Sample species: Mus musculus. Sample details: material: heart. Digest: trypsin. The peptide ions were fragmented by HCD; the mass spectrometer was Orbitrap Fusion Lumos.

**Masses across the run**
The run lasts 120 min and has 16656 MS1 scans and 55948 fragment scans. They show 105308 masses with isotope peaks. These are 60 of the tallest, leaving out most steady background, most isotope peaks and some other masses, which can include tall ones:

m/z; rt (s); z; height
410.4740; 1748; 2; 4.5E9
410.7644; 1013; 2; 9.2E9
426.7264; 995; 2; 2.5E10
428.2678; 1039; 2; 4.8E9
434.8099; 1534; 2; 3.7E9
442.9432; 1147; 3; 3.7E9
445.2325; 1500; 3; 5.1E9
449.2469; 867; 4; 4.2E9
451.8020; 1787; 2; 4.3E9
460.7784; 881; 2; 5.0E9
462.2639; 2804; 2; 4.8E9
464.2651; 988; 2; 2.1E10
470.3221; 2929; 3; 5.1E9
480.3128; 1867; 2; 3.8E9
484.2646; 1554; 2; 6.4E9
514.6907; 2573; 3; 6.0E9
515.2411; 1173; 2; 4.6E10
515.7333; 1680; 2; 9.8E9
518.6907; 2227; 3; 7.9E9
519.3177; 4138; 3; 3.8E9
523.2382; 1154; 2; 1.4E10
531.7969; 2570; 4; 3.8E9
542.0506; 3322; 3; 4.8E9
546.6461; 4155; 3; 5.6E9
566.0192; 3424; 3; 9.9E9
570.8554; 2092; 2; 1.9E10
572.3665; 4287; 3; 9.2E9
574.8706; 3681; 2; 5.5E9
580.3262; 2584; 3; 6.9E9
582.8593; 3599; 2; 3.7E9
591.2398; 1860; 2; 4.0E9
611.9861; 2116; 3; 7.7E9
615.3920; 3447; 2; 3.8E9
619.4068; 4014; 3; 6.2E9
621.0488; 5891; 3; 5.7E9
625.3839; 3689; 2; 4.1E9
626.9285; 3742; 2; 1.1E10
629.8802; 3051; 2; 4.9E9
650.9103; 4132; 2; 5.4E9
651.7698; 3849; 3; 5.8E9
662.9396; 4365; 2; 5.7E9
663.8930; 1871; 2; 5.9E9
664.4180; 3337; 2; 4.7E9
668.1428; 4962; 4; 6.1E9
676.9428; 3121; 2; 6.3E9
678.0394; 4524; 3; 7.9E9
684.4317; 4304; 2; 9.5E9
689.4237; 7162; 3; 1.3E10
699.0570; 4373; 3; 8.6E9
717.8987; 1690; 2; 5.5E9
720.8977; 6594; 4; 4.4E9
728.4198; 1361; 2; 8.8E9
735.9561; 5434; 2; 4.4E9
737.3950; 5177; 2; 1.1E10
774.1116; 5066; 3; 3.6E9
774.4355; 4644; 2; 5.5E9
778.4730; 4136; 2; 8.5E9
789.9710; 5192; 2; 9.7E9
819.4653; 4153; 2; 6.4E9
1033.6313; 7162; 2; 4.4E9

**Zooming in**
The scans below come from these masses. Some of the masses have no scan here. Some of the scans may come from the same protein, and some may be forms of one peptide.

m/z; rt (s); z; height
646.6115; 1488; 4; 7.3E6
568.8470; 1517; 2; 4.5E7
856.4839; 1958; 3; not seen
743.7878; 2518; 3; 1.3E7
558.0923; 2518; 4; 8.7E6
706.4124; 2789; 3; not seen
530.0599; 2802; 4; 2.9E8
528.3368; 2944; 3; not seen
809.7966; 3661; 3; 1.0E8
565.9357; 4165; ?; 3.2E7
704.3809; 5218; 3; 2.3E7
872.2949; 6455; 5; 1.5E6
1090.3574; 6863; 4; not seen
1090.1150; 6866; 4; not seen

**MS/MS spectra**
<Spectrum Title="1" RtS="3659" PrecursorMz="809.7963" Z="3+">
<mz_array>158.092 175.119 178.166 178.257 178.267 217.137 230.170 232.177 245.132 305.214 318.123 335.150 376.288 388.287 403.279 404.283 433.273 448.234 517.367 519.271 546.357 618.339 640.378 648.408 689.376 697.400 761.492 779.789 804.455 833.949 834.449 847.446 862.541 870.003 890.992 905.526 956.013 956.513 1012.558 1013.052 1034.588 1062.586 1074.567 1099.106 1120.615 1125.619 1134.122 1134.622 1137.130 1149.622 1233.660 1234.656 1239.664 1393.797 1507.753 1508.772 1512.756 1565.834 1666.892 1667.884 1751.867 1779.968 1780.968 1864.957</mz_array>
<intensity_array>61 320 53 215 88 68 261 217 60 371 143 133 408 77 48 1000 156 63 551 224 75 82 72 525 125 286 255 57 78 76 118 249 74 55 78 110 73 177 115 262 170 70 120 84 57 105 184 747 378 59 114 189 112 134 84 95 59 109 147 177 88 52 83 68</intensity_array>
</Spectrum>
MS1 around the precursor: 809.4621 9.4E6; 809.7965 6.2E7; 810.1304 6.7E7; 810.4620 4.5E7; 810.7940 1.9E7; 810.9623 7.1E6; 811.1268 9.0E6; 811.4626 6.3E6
Peptide call: (tmtpro)-VIMITGDNK(tmtpro)GTAVAIC(cam)R [very high, 99%]
Source protein: Sarcoplasmic/endoplasmic reticulum calcium ATPase 2 (Atp2a2, O55143)
Peak identities:
b1: 404.283
b2: 517.367
b3: 648.408
a1: 376.288
whole tag: 305.214
y1: 175.119
y10 2+: 697.400
y16 2+ M+1: 1013.052
b4: 761.492
y8: 847.446
y4: 519.271
y13 M+1: 1667.884
b7: 1034.588
y13: 1666.892
y2-NH3: 318.123
y10: 1393.797
y2: 335.150
y6: 689.376
y13 2+ M+1: 834.449
y16 2+: 1012.558
b12 2+: 905.526
y12: 1565.834
y14 M+1: 1780.968
y5: 618.339
y13 2+: 833.949
b5: 862.541
y15 2+: 956.013
y9 2+: 640.378
int IM-CO: 217.137
y3: 448.234
y1-NH3: 158.092
int IM: 245.132
b11 2+: 870.003
y14: 1779.968

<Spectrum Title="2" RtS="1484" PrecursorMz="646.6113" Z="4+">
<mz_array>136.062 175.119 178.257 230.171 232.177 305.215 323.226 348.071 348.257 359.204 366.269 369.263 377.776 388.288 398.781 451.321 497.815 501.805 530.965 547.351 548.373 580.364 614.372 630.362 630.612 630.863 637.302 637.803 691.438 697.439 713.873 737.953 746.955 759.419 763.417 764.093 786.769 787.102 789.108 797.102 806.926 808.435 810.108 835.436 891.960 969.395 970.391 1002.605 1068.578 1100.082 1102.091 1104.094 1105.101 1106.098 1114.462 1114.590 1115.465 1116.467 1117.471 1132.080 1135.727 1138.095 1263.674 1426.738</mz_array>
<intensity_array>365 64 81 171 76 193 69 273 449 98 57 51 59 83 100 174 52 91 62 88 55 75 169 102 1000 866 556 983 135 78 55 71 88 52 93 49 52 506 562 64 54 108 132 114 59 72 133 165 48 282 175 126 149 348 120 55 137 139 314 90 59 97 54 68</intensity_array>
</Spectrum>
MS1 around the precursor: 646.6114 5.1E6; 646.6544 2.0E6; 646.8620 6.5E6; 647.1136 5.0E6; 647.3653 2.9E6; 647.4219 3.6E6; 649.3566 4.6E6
Peptide call: (tmtpro)-K(tmtpro)SM(ox)SVYC(cam)TPNK(tmtpro)PSR [high, 90%]
Source protein: Sarcoplasmic/endoplasmic reticulum calcium ATPase 2 (Atp2a2, O55143)
Peak identities:
precursor-CH4SO 4+: 630.612
precursor-CH4SO 4+ M+1: 630.863
whole tag: 305.215
y6: 1002.605
y3: 359.204
y10 2+: 763.417
y6 2+: 501.805
y9: 1426.738
y1: 175.119
y9 2+: 713.873
y8: 1263.674
y11 2+: 806.926
b1 2+: 369.263

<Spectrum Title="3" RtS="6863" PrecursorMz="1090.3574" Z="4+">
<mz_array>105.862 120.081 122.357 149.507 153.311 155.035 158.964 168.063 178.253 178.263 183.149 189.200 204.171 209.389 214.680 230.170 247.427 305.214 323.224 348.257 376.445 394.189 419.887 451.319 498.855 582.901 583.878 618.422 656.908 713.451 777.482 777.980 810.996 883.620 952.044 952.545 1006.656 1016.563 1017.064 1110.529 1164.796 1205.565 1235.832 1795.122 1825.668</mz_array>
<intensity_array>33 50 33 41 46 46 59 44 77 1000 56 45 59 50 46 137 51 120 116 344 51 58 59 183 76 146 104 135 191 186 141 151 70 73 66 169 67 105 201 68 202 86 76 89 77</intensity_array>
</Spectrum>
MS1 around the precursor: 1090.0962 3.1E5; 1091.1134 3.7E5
Peptide call: (tmtpro)-SK(tmtpro)IVEFLQSFDEITAM(ox)TGDGVNDAPALK(tmtpro)K(tmtpro) as its M+1 isotope [moderate, 80%]; else (tmtpro)-SK(tmtpro)IVEFLQSFDEITAM(ox)TGDGVN(deam)DAPALK(tmtpro)K(tmtpro) [very low, 5%]
Source protein: Sarcoplasmic/endoplasmic reticulum calcium ATPase 2 (Atp2a2, O55143)
Peak identities (top candidate):
y5: 1164.796
b12 2+ M+1: 1017.064
b6 2+: 656.908
b7 2+: 713.451
y1: 451.319
b11 2+ M+1: 952.545
b8 2+ M+1: 777.980
y5 2+: 582.901
b8 2+: 777.482
y6 2+: 618.422
whole tag: 305.214
b12 2+: 1016.563
y3 2+: 498.855
y6: 1235.832
y2: 883.620
y10 2+: 810.996
b11 2+: 952.044
immonium F: 120.081

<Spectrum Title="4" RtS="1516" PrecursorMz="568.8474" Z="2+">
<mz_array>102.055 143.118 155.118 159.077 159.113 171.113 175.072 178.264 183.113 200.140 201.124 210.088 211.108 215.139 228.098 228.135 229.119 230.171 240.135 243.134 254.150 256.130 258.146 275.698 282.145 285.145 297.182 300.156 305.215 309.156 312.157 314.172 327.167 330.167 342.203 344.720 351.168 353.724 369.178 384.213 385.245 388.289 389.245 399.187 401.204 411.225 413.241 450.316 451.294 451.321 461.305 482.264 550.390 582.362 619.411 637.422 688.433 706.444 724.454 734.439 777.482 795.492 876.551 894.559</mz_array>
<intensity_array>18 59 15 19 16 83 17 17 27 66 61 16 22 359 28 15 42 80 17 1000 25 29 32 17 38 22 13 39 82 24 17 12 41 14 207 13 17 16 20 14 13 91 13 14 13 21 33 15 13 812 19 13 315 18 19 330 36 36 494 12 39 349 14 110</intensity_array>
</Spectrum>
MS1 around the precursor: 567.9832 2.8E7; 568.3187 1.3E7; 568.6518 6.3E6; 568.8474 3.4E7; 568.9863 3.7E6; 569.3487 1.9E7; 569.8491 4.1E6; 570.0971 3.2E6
Peptide call: IEVASSVK(tmtpro) [very high, 99%]
Source protein: Sarcoplasmic/endoplasmic reticulum calcium ATPase 2 (Atp2a2, O55143)
Peak identities:
b2: 243.134
y1: 451.321
y4: 724.454
a2: 215.139
y5: 795.492
y3: 637.422
y2: 550.390
b3: 342.203
y6: 894.559
int VA: 171.113
whole tag: 305.215
int EV-CO: 201.124
int VA-CO: 143.118
int EV: 229.119
int EVA: 300.156
y5-H2O: 777.482
int EVA-H2O: 282.145
y4-H2O: 706.444
b4: 413.241
int VAS: 258.146
int EV-H2O: 211.108
int AS: 159.077
y3-H2O: 619.411
immonium E: 102.055
int SS: 175.072
int VAS-H2O: 240.135
y4-H2O 2+: 353.724
y6-H2O: 876.551
a4: 385.245
b5-H2O: 482.264
y5-H2O 2+: 389.245

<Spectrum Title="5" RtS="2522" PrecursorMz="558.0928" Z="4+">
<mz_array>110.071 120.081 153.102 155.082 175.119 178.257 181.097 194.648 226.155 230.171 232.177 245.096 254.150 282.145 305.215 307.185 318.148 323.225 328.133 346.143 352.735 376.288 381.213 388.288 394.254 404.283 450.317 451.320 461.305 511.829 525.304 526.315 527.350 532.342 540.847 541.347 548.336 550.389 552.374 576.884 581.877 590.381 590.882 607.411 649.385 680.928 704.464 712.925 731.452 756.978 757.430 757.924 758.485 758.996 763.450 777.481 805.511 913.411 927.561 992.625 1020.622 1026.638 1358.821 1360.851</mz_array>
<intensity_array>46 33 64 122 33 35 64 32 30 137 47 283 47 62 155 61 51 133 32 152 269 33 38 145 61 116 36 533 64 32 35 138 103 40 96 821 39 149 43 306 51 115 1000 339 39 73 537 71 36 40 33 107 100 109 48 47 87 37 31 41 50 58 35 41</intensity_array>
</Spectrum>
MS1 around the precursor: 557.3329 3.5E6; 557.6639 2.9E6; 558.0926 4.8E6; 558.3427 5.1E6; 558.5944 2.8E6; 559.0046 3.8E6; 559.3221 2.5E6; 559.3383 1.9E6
Peptide call: (tmtpro)-VGSTK(tmtpro)VPM(ox)TPGVK(tmtpro) [very high, 99%]
Source protein: Sarcoplasmic/endoplasmic reticulum calcium ATPase 2 (Atp2a2, O55143)
Peak identities:
b6 2+: 590.882
b5 2+: 541.347
y4: 704.464
y1: 451.320
y3: 607.411
int PM(ox): 245.096
y4 2+: 352.735
whole tag: 305.215
int PM(ox)T: 346.143
y2: 550.389
int PG: 155.082
b1: 404.283
y3-NH3: 590.381
y5: 805.511
b8 2+: 712.925
b2: 461.305
y5-H2O 2+: 394.254
b6-H2O 2+: 581.877
b9 2+: 763.450
int PGV: 254.150
b8-CH4SO: 1360.851
b5-H2O 2+: 532.342
b3: 548.336
b4: 649.385
y7 2+: 525.304
a1: 376.288
int PM(ox)T-H2O: 328.133

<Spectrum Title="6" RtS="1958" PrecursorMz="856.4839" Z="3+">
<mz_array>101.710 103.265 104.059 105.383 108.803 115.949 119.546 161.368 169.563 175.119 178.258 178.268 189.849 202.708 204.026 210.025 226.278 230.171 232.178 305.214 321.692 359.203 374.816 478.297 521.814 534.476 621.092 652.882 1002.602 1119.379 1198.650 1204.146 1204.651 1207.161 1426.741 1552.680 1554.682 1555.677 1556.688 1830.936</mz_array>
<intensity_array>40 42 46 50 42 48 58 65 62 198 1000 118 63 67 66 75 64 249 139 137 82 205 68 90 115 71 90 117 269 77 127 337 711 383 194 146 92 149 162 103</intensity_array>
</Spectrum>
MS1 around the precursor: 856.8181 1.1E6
Relative to scan 2, the neutral mass is about 15.99 Da lighter. Shared peaks include that scan's y1, y3, y6 and y9.
Peptide call: (tmtpro)-K(tmtpro)SMSVYC(cam)TPNK(tmtpro)PSR [very high, 99%]
Source protein: Sarcoplasmic/endoplasmic reticulum calcium ATPase 2 (Atp2a2, O55143)
Peak identities:
y6: 1002.602
y3: 359.203
y1: 175.119
y9: 1426.741
whole tag: 305.214
b6 2+: 652.882
b4 2+: 521.814
y13: 1830.936
b3 2+: 478.297

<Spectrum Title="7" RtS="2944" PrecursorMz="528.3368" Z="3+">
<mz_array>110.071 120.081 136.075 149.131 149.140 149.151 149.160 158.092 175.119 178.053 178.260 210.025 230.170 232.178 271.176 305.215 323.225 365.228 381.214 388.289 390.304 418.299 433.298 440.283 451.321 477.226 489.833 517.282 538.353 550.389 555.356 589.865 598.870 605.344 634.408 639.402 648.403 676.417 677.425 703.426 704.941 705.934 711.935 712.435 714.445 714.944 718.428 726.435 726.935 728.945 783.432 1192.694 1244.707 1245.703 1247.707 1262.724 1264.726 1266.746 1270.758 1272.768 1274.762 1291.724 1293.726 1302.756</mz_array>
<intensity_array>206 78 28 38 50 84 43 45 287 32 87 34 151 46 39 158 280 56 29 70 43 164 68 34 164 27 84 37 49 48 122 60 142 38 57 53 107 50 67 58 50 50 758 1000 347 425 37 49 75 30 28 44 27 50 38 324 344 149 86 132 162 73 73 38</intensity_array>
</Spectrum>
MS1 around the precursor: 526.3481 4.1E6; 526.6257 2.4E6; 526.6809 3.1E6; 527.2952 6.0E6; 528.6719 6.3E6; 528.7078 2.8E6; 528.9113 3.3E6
Peptide call: (tmtpro)-QK(tmtpro)IMSVIR [high, 90%]
Source protein: Sarcoplasmic/endoplasmic reticulum calcium ATPase 2 (Atp2a2, O55143)
Peak identities:
y1: 175.119
whole tag: 305.215
b5 2+: 598.870
b4 2+: 555.356
b6 2+: 648.403
b3 2+: 489.833
b5-H2O 2+: 589.865
b6-H2O 2+: 639.402
b7 2+: 704.941
y1-NH3: 158.092
y2-NH3: 271.176
y5: 605.344
y6: 718.428

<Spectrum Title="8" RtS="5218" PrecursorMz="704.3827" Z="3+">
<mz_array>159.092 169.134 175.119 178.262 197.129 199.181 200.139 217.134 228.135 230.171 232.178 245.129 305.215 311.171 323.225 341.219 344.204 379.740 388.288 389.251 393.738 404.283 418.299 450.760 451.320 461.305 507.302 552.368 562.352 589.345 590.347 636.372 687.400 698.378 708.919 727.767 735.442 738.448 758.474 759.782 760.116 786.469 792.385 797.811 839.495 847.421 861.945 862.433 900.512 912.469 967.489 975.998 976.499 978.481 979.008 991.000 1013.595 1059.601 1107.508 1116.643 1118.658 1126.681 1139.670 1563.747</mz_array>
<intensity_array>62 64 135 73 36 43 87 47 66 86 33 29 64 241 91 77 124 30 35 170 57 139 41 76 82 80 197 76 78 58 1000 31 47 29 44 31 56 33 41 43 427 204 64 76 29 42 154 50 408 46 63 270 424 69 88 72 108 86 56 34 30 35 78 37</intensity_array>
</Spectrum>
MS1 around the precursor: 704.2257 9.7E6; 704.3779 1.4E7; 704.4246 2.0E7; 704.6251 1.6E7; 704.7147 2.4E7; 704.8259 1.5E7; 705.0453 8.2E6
Peptide call: (tmtpro)-IMSVIREWGSGSDTLR [high, 90%]
Source protein: Sarcoplasmic/endoplasmic reticulum calcium ATPase 2 (Atp2a2, O55143)
Peak identities:
y3: 389.251
b13 2+: 861.945
y1: 175.119
whole tag: 305.215
y8: 792.385
immonium W: 159.092
b4: 735.442
y10: 1107.508
b14 2+: 912.469
y15 2+: 847.421
b1: 418.299
b7-NH3: 1116.643
b3: 636.372
precursor-H2O 3+: 698.378
Probably co-isolated: (tmtpro)-VGEPVNLLIPFQGK(tmtpro)PRPQVTWTK(tmtpro), 5+, precursor 704.22. Ions: y1 451.320, b2 461.305, y2 552.368, b3 590.347, b4 687.400, y3 738.448, b5 786.469, y4 839.495, b6 900.512, b7 1013.595, b8 1126.681

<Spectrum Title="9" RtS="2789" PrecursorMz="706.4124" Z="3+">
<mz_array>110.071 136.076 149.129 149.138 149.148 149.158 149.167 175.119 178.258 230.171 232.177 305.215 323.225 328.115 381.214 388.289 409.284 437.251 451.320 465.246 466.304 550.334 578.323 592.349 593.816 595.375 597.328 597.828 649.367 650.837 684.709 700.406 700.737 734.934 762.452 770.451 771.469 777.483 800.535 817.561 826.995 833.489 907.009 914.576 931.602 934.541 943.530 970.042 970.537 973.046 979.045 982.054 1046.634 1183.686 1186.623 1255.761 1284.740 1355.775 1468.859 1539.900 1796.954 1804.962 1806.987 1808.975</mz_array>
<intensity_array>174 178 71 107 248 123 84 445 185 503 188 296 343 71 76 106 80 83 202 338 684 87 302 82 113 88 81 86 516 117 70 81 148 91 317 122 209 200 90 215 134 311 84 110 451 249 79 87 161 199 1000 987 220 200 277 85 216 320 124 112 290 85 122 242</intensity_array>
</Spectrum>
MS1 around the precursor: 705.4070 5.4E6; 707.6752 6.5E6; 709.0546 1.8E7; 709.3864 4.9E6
Peptide call: (tmtpro)-C(cam)LALATHDNPLK(tmtpro)R [very high, 99%]
Source protein: Sarcoplasmic/endoplasmic reticulum calcium ATPase 2 (Atp2a2, O55143)
Peak identities:
y5 2+: 466.304
b3: 649.367
y5: 931.602
y1: 175.119
b1: 465.246
y9: 1355.775
b4: 762.452
b5: 833.489
whole tag: 305.215
b8: 1186.623
b6: 934.541
y6: 1046.634
y8: 1284.740
y4: 817.561
y7: 1183.686
immonium H: 110.071
precursor-NH3 3+: 700.737
y12 2+: 826.995
y10: 1468.859
y11 2+: 770.451
b9 2+: 650.837
b8 2+: 593.816
y11: 1539.900
y5-NH3: 914.576
y10 2+: 734.934
y4-NH3: 800.535
a2: 550.334
a1: 437.251
y7 2+: 592.349
precursor-H2O 3+: 700.406
y4 2+: 409.284

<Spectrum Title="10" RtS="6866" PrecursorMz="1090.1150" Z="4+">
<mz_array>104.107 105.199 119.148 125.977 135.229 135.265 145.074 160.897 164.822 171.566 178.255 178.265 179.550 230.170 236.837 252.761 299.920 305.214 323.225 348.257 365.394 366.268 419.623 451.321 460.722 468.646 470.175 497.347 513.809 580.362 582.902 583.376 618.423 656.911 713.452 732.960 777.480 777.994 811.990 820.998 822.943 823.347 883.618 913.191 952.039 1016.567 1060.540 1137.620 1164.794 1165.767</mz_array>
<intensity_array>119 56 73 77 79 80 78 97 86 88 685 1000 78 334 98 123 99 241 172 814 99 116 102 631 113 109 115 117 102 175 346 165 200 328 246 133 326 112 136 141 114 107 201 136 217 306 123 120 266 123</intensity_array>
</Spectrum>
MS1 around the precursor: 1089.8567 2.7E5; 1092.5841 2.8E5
Peptide call: (tmtpro)-SK(tmtpro)IVEFLQSFDEITAM(ox)TGDGVNDAPALK(tmtpro)K(tmtpro) [high, 90%]
Source protein: Sarcoplasmic/endoplasmic reticulum calcium ATPase 2 (Atp2a2, O55143)
Peak identities:
y1: 451.321
y5 2+: 582.902
b6 2+: 656.911
b8 2+: 777.480
b12 2+: 1016.567
y5: 1164.794
b7 2+: 713.452
whole tag: 305.214
b11 2+: 952.039
y2: 883.618
y6 2+: 618.423
b5 2+: 583.376
b9 2+: 820.998
b9-H2O 2+: 811.990
y8 2+: 732.960

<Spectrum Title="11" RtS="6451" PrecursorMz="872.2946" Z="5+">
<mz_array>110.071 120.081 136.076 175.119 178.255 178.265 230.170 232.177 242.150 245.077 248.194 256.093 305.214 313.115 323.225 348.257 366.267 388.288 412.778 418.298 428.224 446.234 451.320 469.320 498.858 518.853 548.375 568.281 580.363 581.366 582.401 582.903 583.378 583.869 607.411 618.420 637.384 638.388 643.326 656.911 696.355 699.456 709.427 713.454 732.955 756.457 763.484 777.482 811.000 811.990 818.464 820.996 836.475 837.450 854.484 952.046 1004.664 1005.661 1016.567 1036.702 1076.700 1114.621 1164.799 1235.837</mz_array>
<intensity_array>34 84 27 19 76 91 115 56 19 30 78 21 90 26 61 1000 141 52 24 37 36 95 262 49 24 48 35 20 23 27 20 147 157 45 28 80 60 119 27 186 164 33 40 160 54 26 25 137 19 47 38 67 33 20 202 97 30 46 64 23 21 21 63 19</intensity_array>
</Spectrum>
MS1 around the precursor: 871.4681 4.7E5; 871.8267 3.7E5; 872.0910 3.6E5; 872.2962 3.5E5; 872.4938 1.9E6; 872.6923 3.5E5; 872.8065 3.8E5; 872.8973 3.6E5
The same neutral mass as scan 10, in a different charge state, but 7 min earlier. Recurring here: that scan's b9 2+, b11 2+, b12 2+, y1, y5, y5 2+, y6 2+ and y8 2+.
Peptide call: (tmtpro)-SK(tmtpro)IVEFLQSFDEITAM(ox)TGDGVNDAPALK(tmtpro)K(tmtpro) [high, 90%]
Source protein: Sarcoplasmic/endoplasmic reticulum calcium ATPase 2 (Atp2a2, O55143)
Peak identities:
y1: 451.320
b6 2+: 656.911
b7 2+: 713.454
b5 2+: 583.378
y5 2+: 582.903
b8 2+: 777.482
b11 2+: 952.046
whole tag: 305.214
immonium F: 120.081
y6 2+: 618.420
b9 2+: 820.996
b12 2+: 1016.567
y5: 1164.799
y8 2+: 732.955
b3 2+: 469.320
b4 2+: 518.853
b9-H2O 2+: 811.990
y3 2+: 498.858
b2 2+: 412.778
b4: 1036.702
b14-H2O 2+: 1114.621
y6: 1235.837
y10 2+: 811.000

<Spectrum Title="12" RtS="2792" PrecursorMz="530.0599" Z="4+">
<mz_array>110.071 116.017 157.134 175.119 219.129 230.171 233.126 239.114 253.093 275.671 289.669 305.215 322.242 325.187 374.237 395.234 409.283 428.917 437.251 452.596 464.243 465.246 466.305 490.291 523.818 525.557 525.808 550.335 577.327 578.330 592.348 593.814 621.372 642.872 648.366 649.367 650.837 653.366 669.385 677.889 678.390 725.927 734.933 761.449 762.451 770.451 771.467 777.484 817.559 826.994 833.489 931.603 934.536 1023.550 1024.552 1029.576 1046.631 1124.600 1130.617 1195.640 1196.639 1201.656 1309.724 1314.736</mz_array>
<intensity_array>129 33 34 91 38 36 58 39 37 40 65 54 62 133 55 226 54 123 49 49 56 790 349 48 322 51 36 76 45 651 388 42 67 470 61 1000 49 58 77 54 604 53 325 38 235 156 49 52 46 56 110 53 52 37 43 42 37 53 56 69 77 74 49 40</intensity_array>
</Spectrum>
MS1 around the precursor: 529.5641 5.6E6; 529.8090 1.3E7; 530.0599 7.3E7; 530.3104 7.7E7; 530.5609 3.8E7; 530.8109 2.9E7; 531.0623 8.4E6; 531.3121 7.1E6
Same neutral mass as scan 9, at another charge and at about the same time. The peaks in common include scan 9's y4 2+, y5, y5 2+, y6, y7 2+, y10 2+, y11 2+ and y12 2+.
Peptide call: (tmtpro)-C(cam)LALATHDNPLK(tmtpro)R [very high, 99%]
Source protein: Sarcoplasmic/endoplasmic reticulum calcium ATPase 2 (Atp2a2, O55143)
Peak identities:
b3: 649.367
b1: 465.246
b2: 578.330
y9 2+: 678.390
y8 2+: 642.872
y7 2+: 592.348
y5 2+: 466.305
y10 2+: 734.933
y6 2+: 523.818
b4: 762.451
y7 3+: 395.234
y11 2+: 770.451
int NPL: 325.187
immonium H: 110.071
y8 3+: 428.917
b5: 833.489
y1: 175.119
y9-H2O 2+: 669.385
a2: 550.335
a3: 621.372
y12 2+: 826.994
whole tag: 305.215
y4 2+: 409.283
y10-H2O 2+: 725.927
y5: 931.603
b6: 934.536
precursor-H2O 4+: 525.557
b9 2+: 650.837
y9 3+: 452.596
a1: 437.251
y10 3+: 490.291
y4: 817.559
b8 2+: 593.814
int TH: 239.114
y11-H2O 2+: 761.449
y6: 1046.631
int HD: 253.093
precursor-NH3 4+: 525.808

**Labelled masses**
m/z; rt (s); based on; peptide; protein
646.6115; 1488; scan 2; (tmtpro)-K(tmtpro)SM(ox)SVYC(cam)TPNK(tmtpro)PSR; Atp2a2
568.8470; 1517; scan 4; IEVASSVK(tmtpro); Atp2a2
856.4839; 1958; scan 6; (tmtpro)-K(tmtpro)SMSVYC(cam)TPNK(tmtpro)PSR; Atp2a2
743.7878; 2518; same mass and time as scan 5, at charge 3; (tmtpro)-VGSTK(tmtpro)VPM(ox)TPGVK(tmtpro); Atp2a2
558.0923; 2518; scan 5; (tmtpro)-VGSTK(tmtpro)VPM(ox)TPGVK(tmtpro); Atp2a2
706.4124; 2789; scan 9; (tmtpro)-C(cam)LALATHDNPLK(tmtpro)R; Atp2a2
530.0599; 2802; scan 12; (tmtpro)-C(cam)LALATHDNPLK(tmtpro)R; Atp2a2
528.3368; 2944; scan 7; (tmtpro)-QK(tmtpro)IMSVIR; Atp2a2
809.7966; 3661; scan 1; (tmtpro)-VIMITGDNK(tmtpro)GTAVAIC(cam)R; Atp2a2
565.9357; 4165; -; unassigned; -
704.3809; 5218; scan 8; (tmtpro)-IMSVIREWGSGSDTLR; Atp2a2
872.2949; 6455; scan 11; (tmtpro)-SK(tmtpro)IVEFLQSFDEITAM(ox)TGDGVNDAPALK(tmtpro)K(tmtpro); Atp2a2
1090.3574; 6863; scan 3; (tmtpro)-SK(tmtpro)IVEFLQSFDEITAM(ox)TGDGVNDAPALK(tmtpro)K(tmtpro) as its M+1 isotope (modification uncertain); Atp2a2
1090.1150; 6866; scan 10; (tmtpro)-SK(tmtpro)IVEFLQSFDEITAM(ox)TGDGVNDAPALK(tmtpro)K(tmtpro); Atp2a2

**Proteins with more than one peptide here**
- Scans 1, 2, 3, 4, 5, 6, 7, 8, 9, 10, 11 and 12: 8 peptides of Sarcoplasmic/endoplasmic reticulum calcium ATPase 2 (Atp2a2, O55143). These scans cover residues 492-505, 529-572, 604-611, 620-636 and 684-712 of its 1044 residues.